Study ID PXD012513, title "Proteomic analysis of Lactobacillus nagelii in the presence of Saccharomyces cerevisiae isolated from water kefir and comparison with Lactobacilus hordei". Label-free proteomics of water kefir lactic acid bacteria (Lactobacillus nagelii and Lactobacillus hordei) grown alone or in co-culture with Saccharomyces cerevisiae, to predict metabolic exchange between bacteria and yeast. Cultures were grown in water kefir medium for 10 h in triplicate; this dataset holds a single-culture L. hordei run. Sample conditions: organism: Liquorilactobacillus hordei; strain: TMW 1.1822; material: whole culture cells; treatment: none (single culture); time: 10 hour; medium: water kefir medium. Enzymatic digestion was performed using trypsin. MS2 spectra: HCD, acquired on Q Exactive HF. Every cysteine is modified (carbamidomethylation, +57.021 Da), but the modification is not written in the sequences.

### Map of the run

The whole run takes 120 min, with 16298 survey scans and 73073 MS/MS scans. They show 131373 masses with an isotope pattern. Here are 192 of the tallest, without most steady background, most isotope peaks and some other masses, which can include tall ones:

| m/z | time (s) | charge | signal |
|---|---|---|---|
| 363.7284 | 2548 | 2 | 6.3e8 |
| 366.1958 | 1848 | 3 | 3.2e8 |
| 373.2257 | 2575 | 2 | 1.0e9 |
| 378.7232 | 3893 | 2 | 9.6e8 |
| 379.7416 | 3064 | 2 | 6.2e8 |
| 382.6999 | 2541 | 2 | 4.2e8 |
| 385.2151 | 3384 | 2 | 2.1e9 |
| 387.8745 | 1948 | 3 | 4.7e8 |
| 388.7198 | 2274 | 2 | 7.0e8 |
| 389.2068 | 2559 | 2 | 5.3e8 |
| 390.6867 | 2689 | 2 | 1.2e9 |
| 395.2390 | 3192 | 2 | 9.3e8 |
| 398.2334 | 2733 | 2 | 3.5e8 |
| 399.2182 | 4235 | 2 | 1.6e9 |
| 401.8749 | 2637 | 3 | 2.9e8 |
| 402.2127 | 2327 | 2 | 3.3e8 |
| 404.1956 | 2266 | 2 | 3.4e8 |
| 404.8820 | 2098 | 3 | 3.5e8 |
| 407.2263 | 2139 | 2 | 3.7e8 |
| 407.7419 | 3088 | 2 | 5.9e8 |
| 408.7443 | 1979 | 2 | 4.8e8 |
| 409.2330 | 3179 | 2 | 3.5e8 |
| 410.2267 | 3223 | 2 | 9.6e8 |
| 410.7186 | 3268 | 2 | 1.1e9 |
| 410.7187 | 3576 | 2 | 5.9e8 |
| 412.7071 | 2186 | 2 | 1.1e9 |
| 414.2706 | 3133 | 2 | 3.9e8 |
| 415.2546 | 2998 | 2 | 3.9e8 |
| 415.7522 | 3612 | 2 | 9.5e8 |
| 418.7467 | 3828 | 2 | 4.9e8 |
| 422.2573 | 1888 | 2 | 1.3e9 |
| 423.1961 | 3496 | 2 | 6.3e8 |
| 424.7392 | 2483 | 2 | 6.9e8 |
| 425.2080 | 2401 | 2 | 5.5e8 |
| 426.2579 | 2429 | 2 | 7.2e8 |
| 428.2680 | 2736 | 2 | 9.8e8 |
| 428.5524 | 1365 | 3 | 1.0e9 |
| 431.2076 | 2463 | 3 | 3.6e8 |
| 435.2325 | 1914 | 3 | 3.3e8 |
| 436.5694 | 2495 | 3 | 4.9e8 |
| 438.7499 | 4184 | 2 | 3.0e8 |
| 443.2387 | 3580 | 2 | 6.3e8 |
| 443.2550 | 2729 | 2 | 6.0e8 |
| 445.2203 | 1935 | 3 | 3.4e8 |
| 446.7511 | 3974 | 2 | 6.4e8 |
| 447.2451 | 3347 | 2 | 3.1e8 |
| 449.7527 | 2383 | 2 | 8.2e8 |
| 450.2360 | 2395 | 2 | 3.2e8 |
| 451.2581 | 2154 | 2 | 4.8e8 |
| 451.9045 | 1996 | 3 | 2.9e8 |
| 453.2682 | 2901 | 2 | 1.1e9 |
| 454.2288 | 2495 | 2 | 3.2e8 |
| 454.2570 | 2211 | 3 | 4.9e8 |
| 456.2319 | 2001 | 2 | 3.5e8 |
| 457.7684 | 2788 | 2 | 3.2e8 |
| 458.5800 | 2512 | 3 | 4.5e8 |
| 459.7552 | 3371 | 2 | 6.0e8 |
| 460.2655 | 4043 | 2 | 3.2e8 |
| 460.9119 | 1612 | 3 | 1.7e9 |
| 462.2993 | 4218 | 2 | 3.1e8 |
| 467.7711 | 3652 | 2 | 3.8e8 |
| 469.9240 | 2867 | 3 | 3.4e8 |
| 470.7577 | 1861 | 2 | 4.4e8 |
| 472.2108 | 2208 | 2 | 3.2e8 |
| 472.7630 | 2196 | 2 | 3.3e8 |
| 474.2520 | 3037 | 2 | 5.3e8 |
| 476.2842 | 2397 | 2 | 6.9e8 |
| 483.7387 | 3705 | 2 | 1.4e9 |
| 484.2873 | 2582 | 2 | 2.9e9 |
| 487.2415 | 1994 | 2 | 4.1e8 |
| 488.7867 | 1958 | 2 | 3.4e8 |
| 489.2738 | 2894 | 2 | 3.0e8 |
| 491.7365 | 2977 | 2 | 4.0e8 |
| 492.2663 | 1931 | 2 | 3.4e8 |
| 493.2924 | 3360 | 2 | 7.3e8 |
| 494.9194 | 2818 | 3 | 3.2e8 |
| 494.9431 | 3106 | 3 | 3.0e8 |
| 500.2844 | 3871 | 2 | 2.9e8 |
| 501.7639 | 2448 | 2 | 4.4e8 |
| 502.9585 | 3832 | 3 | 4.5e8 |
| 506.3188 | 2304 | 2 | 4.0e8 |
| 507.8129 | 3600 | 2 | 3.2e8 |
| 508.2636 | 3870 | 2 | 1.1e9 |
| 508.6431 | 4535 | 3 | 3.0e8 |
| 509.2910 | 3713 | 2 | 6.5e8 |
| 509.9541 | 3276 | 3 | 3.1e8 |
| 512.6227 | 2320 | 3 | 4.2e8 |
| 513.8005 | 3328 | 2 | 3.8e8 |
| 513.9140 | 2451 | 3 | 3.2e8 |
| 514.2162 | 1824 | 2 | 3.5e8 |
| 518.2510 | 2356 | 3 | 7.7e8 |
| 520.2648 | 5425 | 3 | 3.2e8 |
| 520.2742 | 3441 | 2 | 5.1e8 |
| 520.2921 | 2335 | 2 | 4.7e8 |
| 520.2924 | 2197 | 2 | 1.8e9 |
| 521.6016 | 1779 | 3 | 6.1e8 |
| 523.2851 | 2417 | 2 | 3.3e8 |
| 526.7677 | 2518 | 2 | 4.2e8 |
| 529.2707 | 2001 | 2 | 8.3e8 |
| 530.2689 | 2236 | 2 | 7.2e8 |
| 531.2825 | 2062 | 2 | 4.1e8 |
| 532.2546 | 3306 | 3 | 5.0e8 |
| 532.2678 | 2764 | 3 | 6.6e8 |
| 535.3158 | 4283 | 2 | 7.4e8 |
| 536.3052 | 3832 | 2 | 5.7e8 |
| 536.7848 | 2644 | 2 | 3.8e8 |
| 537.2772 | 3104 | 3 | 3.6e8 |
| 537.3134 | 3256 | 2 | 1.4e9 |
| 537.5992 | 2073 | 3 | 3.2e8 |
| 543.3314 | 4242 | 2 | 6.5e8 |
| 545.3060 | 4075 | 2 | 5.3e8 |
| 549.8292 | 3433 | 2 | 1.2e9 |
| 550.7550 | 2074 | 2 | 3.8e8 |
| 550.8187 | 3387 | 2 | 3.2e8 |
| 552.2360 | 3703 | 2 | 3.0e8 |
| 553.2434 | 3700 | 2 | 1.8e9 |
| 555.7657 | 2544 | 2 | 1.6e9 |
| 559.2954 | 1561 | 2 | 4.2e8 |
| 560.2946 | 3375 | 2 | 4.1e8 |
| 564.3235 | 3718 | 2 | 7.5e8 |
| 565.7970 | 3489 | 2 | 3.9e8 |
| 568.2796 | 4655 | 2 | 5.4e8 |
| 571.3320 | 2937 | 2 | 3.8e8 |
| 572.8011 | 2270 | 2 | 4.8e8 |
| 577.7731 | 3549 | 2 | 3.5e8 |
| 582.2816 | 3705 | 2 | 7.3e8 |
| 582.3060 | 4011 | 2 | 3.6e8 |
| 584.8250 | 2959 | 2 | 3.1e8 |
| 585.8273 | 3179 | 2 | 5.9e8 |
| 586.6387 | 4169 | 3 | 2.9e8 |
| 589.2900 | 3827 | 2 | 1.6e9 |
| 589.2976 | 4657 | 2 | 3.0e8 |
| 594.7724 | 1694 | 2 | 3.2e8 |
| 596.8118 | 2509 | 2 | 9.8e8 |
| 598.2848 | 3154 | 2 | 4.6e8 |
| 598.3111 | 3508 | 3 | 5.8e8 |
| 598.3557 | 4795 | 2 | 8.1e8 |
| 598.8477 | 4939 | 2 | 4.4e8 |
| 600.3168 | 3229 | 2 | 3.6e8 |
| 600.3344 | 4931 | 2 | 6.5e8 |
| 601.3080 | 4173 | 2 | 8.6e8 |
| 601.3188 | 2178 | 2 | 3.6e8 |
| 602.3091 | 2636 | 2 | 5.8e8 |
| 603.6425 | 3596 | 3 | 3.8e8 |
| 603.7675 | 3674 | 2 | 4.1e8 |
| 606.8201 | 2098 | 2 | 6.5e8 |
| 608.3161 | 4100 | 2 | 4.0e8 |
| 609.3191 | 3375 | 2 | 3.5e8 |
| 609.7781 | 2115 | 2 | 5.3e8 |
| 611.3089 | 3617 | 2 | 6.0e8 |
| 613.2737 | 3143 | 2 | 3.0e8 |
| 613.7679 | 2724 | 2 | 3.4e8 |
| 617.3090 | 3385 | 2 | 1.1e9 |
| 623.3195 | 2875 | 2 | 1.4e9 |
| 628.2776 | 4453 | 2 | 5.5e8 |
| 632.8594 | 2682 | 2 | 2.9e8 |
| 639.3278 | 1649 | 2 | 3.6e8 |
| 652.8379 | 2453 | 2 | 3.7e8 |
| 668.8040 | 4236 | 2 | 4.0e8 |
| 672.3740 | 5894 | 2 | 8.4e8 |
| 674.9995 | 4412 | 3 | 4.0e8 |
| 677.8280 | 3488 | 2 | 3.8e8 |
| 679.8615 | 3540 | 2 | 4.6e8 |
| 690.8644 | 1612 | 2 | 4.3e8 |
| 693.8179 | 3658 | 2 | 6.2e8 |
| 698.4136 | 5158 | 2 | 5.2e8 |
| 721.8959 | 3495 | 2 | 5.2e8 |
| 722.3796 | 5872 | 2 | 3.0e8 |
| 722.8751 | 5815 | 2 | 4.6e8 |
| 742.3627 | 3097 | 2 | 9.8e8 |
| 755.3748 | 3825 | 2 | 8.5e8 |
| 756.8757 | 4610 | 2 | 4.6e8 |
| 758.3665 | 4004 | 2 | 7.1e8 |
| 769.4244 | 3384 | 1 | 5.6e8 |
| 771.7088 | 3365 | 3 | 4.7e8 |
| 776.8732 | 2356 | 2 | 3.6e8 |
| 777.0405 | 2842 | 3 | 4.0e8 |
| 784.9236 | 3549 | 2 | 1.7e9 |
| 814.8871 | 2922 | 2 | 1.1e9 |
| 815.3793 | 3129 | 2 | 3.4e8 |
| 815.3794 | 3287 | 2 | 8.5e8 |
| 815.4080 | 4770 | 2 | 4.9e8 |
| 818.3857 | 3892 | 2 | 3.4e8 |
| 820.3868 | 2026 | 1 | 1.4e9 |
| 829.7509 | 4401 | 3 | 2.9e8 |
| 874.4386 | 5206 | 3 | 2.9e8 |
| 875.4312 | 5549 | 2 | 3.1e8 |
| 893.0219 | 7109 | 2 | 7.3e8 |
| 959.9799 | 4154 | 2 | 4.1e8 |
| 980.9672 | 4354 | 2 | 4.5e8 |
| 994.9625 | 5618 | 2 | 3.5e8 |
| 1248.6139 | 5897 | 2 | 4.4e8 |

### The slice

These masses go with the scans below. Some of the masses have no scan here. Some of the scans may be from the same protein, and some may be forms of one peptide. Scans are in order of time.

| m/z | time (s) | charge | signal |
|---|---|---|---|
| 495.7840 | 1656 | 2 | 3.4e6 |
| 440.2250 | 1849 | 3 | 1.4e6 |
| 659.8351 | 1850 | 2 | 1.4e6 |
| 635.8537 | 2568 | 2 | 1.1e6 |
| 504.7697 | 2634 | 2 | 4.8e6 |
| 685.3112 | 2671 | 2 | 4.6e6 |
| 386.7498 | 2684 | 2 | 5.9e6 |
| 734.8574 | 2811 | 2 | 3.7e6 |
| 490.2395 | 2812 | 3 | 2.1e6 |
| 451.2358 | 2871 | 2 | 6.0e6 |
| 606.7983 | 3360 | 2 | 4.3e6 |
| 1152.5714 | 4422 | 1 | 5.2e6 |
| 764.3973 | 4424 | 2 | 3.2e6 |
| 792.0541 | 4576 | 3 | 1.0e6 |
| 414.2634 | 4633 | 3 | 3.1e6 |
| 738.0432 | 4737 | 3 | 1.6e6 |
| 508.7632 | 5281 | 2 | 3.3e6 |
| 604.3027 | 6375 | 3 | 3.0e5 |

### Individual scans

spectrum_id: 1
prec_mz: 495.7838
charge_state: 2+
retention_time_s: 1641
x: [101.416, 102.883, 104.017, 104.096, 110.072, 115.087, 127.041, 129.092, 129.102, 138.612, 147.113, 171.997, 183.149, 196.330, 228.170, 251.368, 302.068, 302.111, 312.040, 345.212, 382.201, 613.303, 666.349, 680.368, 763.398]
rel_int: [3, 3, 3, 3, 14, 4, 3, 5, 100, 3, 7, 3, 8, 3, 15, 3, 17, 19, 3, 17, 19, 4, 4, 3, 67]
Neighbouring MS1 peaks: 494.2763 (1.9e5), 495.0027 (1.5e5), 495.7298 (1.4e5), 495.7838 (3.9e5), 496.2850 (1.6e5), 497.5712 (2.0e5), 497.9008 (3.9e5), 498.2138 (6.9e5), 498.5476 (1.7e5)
Peak identities: 147.113 is y1 +K; 345.212 is y3 +PT; 666.349 is y6 +GYT; 763.398 is y7 +P; 382.201 is y7²⁺; 228.170 is b2 +KV; 129.102 is y1-H2O
ID: KVPGYTPTK, very strong
Source protein: Beta-xylosidase (BSQ49_02020, A0A3Q8CS91, Liquorilactobacillus hordei)

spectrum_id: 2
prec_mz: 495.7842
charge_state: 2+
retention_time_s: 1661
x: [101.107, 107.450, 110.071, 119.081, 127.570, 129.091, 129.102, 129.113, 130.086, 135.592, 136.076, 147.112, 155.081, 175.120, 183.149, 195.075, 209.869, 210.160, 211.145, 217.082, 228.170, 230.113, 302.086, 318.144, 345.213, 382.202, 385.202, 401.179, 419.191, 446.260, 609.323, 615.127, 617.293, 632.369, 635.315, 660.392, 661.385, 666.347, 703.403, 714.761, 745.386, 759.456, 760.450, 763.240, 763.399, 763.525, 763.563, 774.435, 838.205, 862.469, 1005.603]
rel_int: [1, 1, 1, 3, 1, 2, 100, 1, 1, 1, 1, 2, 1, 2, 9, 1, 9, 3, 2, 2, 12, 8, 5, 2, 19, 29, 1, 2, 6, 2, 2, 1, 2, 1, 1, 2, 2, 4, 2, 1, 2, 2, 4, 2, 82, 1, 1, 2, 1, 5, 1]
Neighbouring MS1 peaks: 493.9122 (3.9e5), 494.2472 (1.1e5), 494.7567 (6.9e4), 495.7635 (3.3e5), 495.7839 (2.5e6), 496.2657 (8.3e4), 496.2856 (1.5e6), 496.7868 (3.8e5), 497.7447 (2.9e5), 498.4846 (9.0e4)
The same precursor as scan 1 and at about the same time. Recurring here: that scan's b2, y1, y3, y6, y7 and y7²⁺.
Peak identities: 147.112 is y1 +K; 345.213 is y3 +PT; 446.260 is y4 +T; 609.323 is y5 +Y; 666.347 is y6 +G; 763.399 is y7 +P; 382.202 is y7²⁺; 862.469 is y8 +V; 228.170 is b2 +KV; 129.102 is y1-H2O; 130.086 is y1-NH3; 745.386 is y7-H2O; 210.160 is b2-H2O; 211.145 is b2-NH3; 101.107 is a1; 155.081 is internal PG; 318.144 is internal PGY; 419.191 is internal PGYT; 617.293 is internal PGYTPT; 136.076 is immonium Y
ID: KVPGYTPTK, very strong
Source protein: Beta-xylosidase (BSQ49_02020, A0A3Q8CS91, Liquorilactobacillus hordei)

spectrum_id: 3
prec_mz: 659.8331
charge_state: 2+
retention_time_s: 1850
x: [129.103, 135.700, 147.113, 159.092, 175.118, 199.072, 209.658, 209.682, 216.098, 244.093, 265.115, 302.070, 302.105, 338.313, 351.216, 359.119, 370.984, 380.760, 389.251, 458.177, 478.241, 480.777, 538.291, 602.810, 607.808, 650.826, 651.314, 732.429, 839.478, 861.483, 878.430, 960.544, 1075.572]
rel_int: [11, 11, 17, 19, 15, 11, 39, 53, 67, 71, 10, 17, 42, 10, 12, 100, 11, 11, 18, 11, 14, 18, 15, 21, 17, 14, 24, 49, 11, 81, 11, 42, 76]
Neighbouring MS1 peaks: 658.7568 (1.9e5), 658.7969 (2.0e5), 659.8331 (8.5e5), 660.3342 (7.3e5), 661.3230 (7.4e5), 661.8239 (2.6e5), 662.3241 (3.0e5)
Peak identities: 175.118 is y1 +R; 389.251 is y3 +LT; 732.429 is y6 +TNK; 861.483 is y7 +E; 960.544 is y8 +V; 480.777 is y8²⁺; 1075.572 is y9 +D; 538.291 is y9²⁺; 602.810 is y10²⁺ +E; 244.093 is b2 +NE; 359.119 is b3 +D; 216.098 is a2; 650.826 is precursor-H2O²⁺; 651.314 is precursor-NH3²⁺
ID: NEDVETNKLTR, very strong
Source protein: Beta-xylosidase (BSQ49_02020, A0A3Q8CS91, Liquorilactobacillus hordei)

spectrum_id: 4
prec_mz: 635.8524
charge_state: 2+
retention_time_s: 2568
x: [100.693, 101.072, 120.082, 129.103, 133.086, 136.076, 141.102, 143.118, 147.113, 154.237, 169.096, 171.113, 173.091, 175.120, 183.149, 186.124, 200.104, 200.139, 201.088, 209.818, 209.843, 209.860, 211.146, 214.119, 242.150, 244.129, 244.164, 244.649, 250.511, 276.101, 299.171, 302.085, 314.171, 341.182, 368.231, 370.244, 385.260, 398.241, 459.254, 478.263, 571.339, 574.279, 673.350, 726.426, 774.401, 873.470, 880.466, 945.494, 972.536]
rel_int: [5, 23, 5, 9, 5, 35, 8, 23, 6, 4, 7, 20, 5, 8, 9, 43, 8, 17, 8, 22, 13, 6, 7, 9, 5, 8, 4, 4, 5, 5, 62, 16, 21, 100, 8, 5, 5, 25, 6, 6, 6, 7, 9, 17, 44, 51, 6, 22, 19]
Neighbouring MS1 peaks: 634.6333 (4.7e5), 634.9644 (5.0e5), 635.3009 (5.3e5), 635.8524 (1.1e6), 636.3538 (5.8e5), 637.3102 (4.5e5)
Peak identities: 147.113 is y1 +K; 244.164 is y2 +P; 459.254 is y4 +QS; 574.279 is y5 +D; 673.350 is y6 +V; 774.401 is y7 +T; 873.470 is y8 +V; 972.536 is y9 +V; 171.113 is b2 +VA; 299.171 is b3 +Q; 398.241 is b4 +V; 129.103 is y1-H2O; 314.171 is y3-NH3; 478.263 is y9-NH3²⁺; 143.118 is a2; 370.244 is a4; 101.072 is immonium Q
ID: VAQVVTVDQSPK, very strong
Source protein: Haloperoxidase (BSQ49_11210, A0A3S6QRJ8, Liquorilactobacillus hordei)

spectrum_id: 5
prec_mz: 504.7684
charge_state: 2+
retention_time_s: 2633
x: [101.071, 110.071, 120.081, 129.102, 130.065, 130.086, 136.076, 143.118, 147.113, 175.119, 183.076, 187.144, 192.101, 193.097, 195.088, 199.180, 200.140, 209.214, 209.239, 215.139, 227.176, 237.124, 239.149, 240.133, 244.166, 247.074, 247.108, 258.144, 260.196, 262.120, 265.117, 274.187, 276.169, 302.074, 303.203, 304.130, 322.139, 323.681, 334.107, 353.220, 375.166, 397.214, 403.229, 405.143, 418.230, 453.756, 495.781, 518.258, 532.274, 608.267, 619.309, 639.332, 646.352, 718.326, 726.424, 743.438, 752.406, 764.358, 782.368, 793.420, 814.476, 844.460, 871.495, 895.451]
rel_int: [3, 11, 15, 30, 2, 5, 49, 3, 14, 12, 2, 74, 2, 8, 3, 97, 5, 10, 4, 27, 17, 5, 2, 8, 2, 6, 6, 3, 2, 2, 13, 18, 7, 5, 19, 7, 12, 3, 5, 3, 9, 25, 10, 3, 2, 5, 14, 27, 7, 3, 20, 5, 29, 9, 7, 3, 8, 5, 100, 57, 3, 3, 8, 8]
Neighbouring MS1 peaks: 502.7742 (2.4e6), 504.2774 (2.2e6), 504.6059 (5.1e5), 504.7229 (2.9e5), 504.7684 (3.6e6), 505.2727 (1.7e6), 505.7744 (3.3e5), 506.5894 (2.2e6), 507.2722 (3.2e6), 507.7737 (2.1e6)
Peak identities: 147.113 is y1 +K; 303.203 is y3 +GV; 418.230 is y4 +D; 532.274 is y5 +N; 619.309 is y6 +S; 782.368 is y7 +Y; 895.451 is y8 +I; 227.176 is b2 +LI; 129.102 is y1-H2O; 130.086 is y1-NH3; 764.358 is y7-H2O; 199.180 is a2; 136.076 is immonium Y
ID: LIYSNDGVK, strong
Source protein: Beta-xylosidase (BSQ49_02020, A0A3Q8CS91, Liquorilactobacillus hordei)
Likely co-fragmented peptide: TLFKDEVR/2 at m/z 504.28, with 175.119 is y1; 215.139 is b2; 274.187 is y2; 403.229 is y3; 518.258 is y4; 646.352 is y5; 793.420 is y6

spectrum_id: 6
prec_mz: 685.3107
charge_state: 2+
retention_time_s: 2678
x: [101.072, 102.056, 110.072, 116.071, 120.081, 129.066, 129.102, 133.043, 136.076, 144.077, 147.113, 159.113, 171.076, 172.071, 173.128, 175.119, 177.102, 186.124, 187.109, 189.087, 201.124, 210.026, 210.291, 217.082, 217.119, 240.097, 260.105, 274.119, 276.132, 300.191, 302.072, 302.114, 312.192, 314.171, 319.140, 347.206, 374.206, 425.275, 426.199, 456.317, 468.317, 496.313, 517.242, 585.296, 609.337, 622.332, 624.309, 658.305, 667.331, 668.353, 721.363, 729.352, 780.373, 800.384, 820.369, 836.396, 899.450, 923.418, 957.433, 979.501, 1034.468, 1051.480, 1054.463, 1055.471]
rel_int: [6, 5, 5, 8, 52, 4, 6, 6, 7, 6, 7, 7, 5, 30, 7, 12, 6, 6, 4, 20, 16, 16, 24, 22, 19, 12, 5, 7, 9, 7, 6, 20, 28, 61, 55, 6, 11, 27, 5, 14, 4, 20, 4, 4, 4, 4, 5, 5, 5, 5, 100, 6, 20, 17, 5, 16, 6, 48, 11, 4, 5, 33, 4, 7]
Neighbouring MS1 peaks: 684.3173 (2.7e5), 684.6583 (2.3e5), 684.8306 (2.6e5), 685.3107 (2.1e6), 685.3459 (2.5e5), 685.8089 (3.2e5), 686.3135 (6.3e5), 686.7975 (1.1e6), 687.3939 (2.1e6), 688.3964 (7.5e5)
Peak identities: 175.119 is y1 +R; 347.206 is y3 +TA; 624.309 is y5 +YN; 721.363 is y6 +P; 836.396 is y7 +D; 923.418 is y8 +S; 1051.480 is y9 +Q; 172.071 is b2 +NG; 319.140 is b3 +F; 517.242 is y9-H2O²⁺; 302.114 is b3-NH3; 144.077 is a2; 276.132 is internal FQ; 101.072 is immonium Q; 120.081 is immonium F; 136.076 is immonium Y
ID: NGFQSDPYNTAR, very strong
Source protein: Beta-xylosidase (BSQ49_02020, A0A3Q8CS91, Liquorilactobacillus hordei)

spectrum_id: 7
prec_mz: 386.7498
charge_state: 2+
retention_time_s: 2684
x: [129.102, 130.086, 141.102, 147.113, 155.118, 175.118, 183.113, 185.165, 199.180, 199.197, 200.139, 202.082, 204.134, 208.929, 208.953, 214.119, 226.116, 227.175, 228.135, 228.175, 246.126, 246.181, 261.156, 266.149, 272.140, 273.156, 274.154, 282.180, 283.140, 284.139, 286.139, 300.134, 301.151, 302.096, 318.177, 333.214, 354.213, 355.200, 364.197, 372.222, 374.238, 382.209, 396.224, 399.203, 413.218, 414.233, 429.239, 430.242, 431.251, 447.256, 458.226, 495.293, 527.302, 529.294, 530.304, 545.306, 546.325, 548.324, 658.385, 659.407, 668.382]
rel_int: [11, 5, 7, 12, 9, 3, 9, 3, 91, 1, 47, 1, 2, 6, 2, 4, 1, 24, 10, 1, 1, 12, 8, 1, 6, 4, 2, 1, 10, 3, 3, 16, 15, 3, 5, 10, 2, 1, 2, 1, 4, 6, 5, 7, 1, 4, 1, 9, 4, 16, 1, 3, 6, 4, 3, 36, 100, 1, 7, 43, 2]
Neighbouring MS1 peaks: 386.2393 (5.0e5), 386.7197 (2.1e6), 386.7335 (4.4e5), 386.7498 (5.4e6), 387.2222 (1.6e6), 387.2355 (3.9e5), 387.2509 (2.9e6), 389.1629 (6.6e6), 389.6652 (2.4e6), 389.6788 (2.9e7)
Peak identities: 147.113 is y1 +K; 246.181 is y2 +V; 333.214 is y3 +S; 447.256 is y4 +N; 546.325 is y5 +V; 659.407 is y6 +L; 227.175 is b2 +LL; 129.102 is y1-H2O; 130.086 is y1-NH3; 529.294 is y5-NH3; 199.180 is a2; 202.082 is internal NS; 214.119 is internal VN; 283.140 is internal VNS-H2O; 301.151 is internal VNS; 414.233 is internal LVNS
ID: LLVNSVK, strong or IIVNSVK, very weak
Source protein: Beta-xylosidase (BSQ49_02020, A0A3Q8CS91, Liquorilactobacillus hordei)

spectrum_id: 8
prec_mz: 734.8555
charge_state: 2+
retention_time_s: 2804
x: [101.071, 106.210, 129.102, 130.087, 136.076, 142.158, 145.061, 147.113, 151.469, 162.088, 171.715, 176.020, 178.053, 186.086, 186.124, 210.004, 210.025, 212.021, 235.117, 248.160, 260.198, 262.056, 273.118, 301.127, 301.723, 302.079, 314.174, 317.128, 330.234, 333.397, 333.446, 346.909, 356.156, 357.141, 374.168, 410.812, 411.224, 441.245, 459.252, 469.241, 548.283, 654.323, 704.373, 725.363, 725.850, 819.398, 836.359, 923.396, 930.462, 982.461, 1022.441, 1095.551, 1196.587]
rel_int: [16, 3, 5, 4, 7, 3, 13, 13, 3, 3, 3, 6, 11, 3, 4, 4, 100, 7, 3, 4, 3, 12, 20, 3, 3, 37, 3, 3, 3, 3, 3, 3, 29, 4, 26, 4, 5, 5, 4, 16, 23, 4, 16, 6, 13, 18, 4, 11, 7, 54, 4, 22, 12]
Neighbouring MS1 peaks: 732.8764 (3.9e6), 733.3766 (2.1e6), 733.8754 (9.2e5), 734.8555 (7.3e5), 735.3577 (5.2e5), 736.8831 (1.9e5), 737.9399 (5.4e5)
Peak identities: 147.113 is y1 +K; 248.160 is y2 +T; 411.224 is y3 +Y; 548.283 is y4 +H; 704.373 is y6 +GV; 819.398 is y7 +D; 982.461 is y8 +Y; 1095.551 is y9 +I; 1196.587 is y10 +T; 145.061 is b2 +SG; 273.118 is b3 +Q; 374.168 is b4 +T; 129.102 is y1-H2O; 130.087 is y1-NH3; 654.323 is y11-NH3²⁺; 356.156 is b4-H2O; 357.141 is b4-NH3; 469.241 is b5-H2O; 725.850 is precursor-H2O²⁺; 186.086 is internal GQ; 301.127 is internal HY; 101.071 is immonium Q; 136.076 is immonium Y
ID: SGQTIYDGVHYTK, very strong
Source protein: Beta-xylosidase (BSQ49_02020, A0A3Q8CS91, Liquorilactobacillus hordei)

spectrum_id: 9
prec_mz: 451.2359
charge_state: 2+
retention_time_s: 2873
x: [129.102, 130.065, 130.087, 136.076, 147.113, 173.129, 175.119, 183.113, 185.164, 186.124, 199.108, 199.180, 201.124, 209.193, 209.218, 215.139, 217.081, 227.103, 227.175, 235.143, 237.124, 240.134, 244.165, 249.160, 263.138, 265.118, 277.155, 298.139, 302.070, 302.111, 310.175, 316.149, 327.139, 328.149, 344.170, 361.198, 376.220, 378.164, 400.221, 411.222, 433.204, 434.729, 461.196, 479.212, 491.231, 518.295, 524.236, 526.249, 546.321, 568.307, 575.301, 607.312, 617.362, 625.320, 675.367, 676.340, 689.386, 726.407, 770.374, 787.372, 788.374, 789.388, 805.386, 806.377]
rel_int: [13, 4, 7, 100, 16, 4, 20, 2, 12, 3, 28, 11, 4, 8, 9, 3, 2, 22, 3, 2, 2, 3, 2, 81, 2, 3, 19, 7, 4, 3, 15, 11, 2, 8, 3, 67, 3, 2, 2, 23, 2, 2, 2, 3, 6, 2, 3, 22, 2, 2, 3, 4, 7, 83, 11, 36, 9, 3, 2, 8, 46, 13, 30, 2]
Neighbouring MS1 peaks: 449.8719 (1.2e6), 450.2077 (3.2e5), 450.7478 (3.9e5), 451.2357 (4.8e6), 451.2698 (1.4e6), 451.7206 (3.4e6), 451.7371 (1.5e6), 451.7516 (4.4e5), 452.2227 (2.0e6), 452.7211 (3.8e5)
Peak identities: 147.113 is y1 +K; 310.175 is y2 +Y; 411.222 is y3 +T; 526.249 is y4 +D; 625.320 is y5 +V; 788.374 is y6 +Y; 277.155 is b2 +LY; 376.220 is b3 +V; 129.102 is y1-H2O; 130.087 is y1-NH3; 607.312 is y5-H2O; 770.374 is y6-H2O; 249.160 is a2; 217.081 is internal DT; 235.143 is internal YV-CO; 237.124 is internal TY-CO; 263.138 is internal YV; 265.118 is internal TY; 298.139 is internal VDT-H2O; 316.149 is internal VDT; 378.164 is internal YVD; 479.212 is internal YVDT; 136.076 is immonium Y
ID: LYVDTYK, very strong
Source protein: Beta-xylosidase (BSQ49_02020, A0A3Q8CS91, Liquorilactobacillus hordei)

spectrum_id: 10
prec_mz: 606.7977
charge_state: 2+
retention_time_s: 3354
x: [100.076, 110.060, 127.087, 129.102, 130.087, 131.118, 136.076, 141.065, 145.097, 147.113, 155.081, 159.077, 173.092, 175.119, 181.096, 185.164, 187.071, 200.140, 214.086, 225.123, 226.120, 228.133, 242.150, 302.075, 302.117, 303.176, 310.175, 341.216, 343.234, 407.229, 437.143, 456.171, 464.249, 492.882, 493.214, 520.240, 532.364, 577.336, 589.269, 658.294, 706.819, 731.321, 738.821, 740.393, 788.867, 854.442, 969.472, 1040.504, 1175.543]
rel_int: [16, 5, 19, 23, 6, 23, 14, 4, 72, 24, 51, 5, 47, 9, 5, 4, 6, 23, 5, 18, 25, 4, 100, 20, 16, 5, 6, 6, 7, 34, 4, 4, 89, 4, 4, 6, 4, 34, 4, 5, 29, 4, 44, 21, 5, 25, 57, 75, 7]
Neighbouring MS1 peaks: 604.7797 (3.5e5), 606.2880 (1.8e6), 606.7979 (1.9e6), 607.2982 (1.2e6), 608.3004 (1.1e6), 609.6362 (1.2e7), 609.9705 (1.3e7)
Peak identities: 147.113 is y1 +K; 310.175 is y2 +Y; 407.229 is y3 +P; 464.249 is y4 +G; 577.336 is y5 +L; 740.393 is y6 +Y; 854.442 is y7 +N; 969.472 is y8 +D; 1040.504 is y9 +A; 173.092 is b2 +AT; 129.102 is y1-H2O; 130.087 is y1-NH3; 155.081 is b2-H2O; 226.120 is b3-H2O; 456.171 is b5-NH3; 145.097 is a2; 159.077 is internal AD-CO; 187.071 is internal AD; 136.076 is immonium Y
ID: ATADNYLGPYK, very strong
Source protein: Beta-xylosidase (BSQ49_02020, A0A3Q8CS91, Liquorilactobacillus hordei)

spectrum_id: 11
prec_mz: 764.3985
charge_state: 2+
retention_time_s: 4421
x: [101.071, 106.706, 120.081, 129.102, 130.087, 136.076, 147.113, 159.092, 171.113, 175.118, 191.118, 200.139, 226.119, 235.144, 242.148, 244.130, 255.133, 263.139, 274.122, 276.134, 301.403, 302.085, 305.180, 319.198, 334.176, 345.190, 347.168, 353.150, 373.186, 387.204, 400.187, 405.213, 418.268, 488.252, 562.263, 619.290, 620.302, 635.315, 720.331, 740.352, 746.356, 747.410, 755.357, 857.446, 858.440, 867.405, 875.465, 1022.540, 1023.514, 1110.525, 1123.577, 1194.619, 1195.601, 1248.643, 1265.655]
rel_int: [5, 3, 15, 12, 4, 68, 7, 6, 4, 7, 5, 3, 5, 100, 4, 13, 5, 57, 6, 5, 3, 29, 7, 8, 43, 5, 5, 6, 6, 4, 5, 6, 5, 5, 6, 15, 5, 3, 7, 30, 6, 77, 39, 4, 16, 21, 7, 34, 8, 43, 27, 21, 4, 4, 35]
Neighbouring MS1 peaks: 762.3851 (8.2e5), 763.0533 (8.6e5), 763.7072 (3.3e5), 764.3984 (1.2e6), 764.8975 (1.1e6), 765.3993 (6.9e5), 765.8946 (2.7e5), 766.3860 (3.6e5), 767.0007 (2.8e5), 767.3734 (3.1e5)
Peak identities: 147.113 is y1 +K; 319.198 is y3 +TA; 418.268 is y4 +V; 747.410 is y7 +PMT; 875.465 is y8 +Q; 1022.540 is y9 +F; 1123.577 is y10 +T; 1194.619 is y11 +A; 1265.655 is y12 +A; 263.139 is b2 +YV; 334.176 is b3 +A; 405.213 is b4 +A; 1110.525 is b10; 129.102 is y1-H2O; 130.087 is y1-NH3; 200.139 is y2-H2O; 857.446 is y8-H2O; 858.440 is y8-NH3; 387.204 is b4-H2O; 488.252 is b5-H2O; 635.315 is b6-H2O; 235.144 is a2; 171.113 is internal VA; 226.119 is internal QP; 242.148 is internal VAA; 244.130 is internal AAT; 276.134 is internal FQ; 373.186 is internal FQP; 101.071 is immonium Q; 120.081 is immonium F; 136.076 is immonium Y
ID: YVAATFQPMTVTAK, very strong
Source protein: Beta-xylosidase (BSQ49_02020, A0A3Q8CS91, Liquorilactobacillus hordei)

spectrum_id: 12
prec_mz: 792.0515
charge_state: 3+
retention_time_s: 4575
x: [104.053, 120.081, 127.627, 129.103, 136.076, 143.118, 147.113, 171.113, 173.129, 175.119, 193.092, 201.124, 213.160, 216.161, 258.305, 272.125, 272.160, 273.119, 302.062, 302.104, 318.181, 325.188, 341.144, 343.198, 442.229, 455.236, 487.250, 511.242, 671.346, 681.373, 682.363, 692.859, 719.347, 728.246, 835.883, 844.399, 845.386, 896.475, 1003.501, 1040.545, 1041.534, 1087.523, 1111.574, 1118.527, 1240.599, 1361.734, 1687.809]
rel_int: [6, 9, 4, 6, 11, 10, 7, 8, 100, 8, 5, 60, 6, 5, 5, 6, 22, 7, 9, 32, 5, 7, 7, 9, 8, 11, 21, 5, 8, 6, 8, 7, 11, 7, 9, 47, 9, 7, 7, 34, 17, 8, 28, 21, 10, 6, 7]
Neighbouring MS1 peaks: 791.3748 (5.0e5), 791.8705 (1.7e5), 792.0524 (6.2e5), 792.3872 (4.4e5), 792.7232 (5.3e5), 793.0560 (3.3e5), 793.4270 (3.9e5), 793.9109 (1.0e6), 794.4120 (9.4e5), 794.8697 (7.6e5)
Peak identities: 147.113 is y1 +K; 318.181 is y3 +NG; 455.236 is y4 +H; 719.347 is y6 +TY; 1003.501 is y9 +GNL; 1118.527 is y10 +D; 1687.809 is y15; 844.399 is y15²⁺; 1087.523 is y20²⁺; 201.124 is b2 +SI; 129.103 is y1-H2O; 835.883 is y15-NH3²⁺; 442.229 is b5-H2O; 173.129 is a2; 272.160 is internal ITG; 273.119 is internal GTN; 325.188 is internal NLP; 104.053 is immonium M; 136.076 is immonium Y
ID: SITGTNLPNNMIDGNLTYHNGK, strong
Source protein: Beta-xylosidase (BSQ49_02020, A0A3Q8CS91, Liquorilactobacillus hordei)

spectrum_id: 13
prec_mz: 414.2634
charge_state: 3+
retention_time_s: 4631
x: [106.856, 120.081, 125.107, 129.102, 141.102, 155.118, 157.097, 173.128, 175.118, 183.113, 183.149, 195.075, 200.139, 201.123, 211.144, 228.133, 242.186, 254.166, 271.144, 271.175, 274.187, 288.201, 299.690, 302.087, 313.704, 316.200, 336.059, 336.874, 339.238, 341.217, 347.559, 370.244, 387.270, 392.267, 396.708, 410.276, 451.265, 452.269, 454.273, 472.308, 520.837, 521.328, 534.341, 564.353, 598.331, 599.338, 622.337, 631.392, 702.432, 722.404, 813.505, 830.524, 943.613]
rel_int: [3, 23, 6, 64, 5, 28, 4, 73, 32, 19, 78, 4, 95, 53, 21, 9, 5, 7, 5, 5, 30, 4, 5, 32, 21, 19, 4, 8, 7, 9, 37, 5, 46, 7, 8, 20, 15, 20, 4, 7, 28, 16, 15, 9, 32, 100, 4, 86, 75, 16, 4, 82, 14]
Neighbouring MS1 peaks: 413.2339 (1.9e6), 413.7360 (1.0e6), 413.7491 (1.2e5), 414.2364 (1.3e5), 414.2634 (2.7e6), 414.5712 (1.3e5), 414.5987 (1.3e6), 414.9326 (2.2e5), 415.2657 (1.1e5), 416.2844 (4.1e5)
Peak identities: 175.118 is y1 +R; 274.187 is y2 +V; 387.270 is y3 +I; 534.341 is y4 +F; 631.392 is y5 +P; 316.200 is y5²⁺; 702.432 is y6 +A; 830.524 is y7 +K; 943.613 is y8 +I; 472.308 is y8²⁺; 520.837 is y9²⁺ +P; 347.559 is y9³⁺; 564.353 is y10²⁺ +S; 201.123 is b2 +LS; 370.244 is y3-NH3; 813.505 is y7-NH3; 183.113 is b2-H2O; 173.128 is a2; 183.149 is internal PI-CO; 200.139 is internal KA; 211.144 is internal PI; 242.186 is internal IK; 339.238 is internal PIK; 410.276 is internal PIKA; 120.081 is immonium F
ID: LSPIKAPFIVR, very strong
Source protein: Beta-xylosidase (BSQ49_02020, A0A3Q8CS91, Liquorilactobacillus hordei)

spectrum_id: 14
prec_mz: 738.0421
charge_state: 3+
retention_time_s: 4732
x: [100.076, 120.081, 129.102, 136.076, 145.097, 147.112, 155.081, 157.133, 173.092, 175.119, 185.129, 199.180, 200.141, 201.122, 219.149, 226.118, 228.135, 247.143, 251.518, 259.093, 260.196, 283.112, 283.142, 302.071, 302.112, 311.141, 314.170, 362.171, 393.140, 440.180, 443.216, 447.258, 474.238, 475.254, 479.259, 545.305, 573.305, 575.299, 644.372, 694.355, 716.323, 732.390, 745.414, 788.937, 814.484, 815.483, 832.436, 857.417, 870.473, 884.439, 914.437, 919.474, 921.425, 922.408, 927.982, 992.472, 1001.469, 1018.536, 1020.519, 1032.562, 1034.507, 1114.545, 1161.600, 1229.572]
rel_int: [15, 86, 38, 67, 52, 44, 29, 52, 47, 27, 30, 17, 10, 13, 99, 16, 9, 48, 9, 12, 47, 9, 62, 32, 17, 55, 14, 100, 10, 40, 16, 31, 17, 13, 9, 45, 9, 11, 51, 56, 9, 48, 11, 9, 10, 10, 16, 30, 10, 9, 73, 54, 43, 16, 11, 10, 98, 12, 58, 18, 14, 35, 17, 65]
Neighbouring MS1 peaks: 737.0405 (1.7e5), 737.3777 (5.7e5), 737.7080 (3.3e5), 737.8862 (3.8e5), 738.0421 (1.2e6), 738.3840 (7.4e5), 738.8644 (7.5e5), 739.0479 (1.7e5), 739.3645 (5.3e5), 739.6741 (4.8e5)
Peak identities: 147.112 is y1 +K; 260.196 is y2 +L; 1018.536 is y9; 732.390 is y13²⁺; 788.937 is y14²⁺ +L; 870.473 is y15²⁺ +Y; 1020.519 is y18²⁺ +ADN; 173.092 is b2 +AT; 129.102 is y1-H2O; 155.081 is b2-H2O; 226.118 is b3-H2O; 145.097 is a2; 393.140 is internal DNY; 136.076 is immonium Y
ID: ATADNYLGPYKSETLNVDLK, strong
Source protein: Beta-xylosidase (BSQ49_02020, A0A3Q8CS91, Liquorilactobacillus hordei)
Likely co-fragmented peptide: FVDLSGYGGTNFAK/2 at m/z 738.36, with 247.143 is b2; 362.171 is b3; 475.254 is b4; 479.259 is y4; 694.355 is y7; 857.417 is y8; 914.437 is y9; 1001.469 is y10; 1229.572 is y12

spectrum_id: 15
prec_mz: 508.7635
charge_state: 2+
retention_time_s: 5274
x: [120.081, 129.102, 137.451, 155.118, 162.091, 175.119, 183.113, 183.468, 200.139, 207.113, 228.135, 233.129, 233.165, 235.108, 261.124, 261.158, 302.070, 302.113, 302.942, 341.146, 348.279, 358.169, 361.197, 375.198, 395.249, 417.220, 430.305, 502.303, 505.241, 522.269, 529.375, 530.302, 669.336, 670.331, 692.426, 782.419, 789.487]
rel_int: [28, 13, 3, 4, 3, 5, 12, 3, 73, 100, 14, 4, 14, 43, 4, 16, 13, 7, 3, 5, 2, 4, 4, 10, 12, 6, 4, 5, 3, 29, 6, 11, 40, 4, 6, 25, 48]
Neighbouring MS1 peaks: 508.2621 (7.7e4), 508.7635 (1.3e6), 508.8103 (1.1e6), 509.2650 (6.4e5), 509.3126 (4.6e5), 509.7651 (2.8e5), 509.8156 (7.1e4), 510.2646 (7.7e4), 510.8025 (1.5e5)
Peak identities: 261.158 is y2 +NK; 375.198 is y3 +N; 522.269 is y4 +F; 669.336 is y5 +F; 782.419 is y6 +I; 235.108 is b2 +SF; 129.102 is y1-H2O; 358.169 is y3-NH3; 505.241 is y4-NH3; 207.113 is a2; 120.081 is immonium F
ID: SFIFFNNK, very strong
Source protein: Beta-xylosidase (BSQ49_02020, A0A3Q8CS91, Liquorilactobacillus hordei)

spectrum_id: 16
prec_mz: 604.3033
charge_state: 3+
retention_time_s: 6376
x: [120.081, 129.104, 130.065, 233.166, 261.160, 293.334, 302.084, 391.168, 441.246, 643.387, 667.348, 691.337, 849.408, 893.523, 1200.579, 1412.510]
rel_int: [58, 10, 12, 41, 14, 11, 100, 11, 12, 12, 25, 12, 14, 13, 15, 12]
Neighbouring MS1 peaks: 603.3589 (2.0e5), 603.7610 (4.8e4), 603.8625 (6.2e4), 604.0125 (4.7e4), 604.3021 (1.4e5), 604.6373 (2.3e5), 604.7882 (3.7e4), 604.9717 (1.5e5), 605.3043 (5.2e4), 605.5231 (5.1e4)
Peak identities: 441.246 is y3 +FFK; 667.348 is y5 +PE; 1200.579 is y9; 849.408 is y13²⁺; 261.160 is b2 +IF; 129.104 is y1-H2O; 233.166 is a2; 120.081 is immonium F
ID: IFVNHFEWAPEFFK, strong
Source protein: Beta-xylosidase (BSQ49_02020, A0A3Q8CS91, Liquorilactobacillus hordei)

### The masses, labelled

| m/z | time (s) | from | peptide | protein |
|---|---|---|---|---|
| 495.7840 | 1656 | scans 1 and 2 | KVPGYTPTK | Beta-xylosidase (A0A3Q8CS91) |
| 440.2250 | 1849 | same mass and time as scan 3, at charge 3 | NEDVETNKLTR | Beta-xylosidase (A0A3Q8CS91) |
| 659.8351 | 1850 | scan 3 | NEDVETNKLTR | Beta-xylosidase (A0A3Q8CS91) |
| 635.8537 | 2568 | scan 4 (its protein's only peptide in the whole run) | VAQVVTVDQSPK | Haloperoxidase (A0A3S6QRJ8) (rests on one peptide) |
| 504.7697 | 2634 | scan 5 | LIYSNDGVK | Beta-xylosidase (A0A3Q8CS91) |
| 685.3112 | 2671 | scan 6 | NGFQSDPYNTAR | Beta-xylosidase (A0A3Q8CS91) |
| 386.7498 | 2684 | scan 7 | LLVNSVK | Beta-xylosidase (A0A3Q8CS91) |
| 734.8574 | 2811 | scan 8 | SGQTIYDGVHYTK | Beta-xylosidase (A0A3Q8CS91) |
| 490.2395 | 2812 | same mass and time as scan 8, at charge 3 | SGQTIYDGVHYTK | Beta-xylosidase (A0A3Q8CS91) |
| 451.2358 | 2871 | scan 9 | LYVDTYK | Beta-xylosidase (A0A3Q8CS91) |
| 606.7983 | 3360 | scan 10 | ATADNYLGPYK | Beta-xylosidase (A0A3Q8CS91) |
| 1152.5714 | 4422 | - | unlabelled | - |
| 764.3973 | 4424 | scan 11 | YVAATFQPMTVTAK | Beta-xylosidase (A0A3Q8CS91) |
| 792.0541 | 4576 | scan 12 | SITGTNLPNNMIDGNLTYHNGK | Beta-xylosidase (A0A3Q8CS91) |
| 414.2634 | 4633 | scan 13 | LSPIKAPFIVR | Beta-xylosidase (A0A3Q8CS91) |
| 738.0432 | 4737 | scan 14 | ATADNYLGPYKSETLNVDLK | Beta-xylosidase (A0A3Q8CS91) |
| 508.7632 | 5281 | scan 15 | SFIFFNNK | Beta-xylosidase (A0A3Q8CS91) |
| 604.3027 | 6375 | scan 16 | IFVNHFEWAPEFFK | Beta-xylosidase (A0A3Q8CS91) |

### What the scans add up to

- Scans 1, 2, 3, 5, 6, 7, 8, 9, 10, 11, 12, 13, 14, 15 and 16: 14 peptides of Beta-xylosidase (BSQ49_02020, A0A3Q8CS91, Liquorilactobacillus hordei). These scans cover residues 40-46, 63-79, 104-129, 143-151, 203-216, 256-277, 284-314, 333-339, 343-355 and 366-376 of its 384 residues.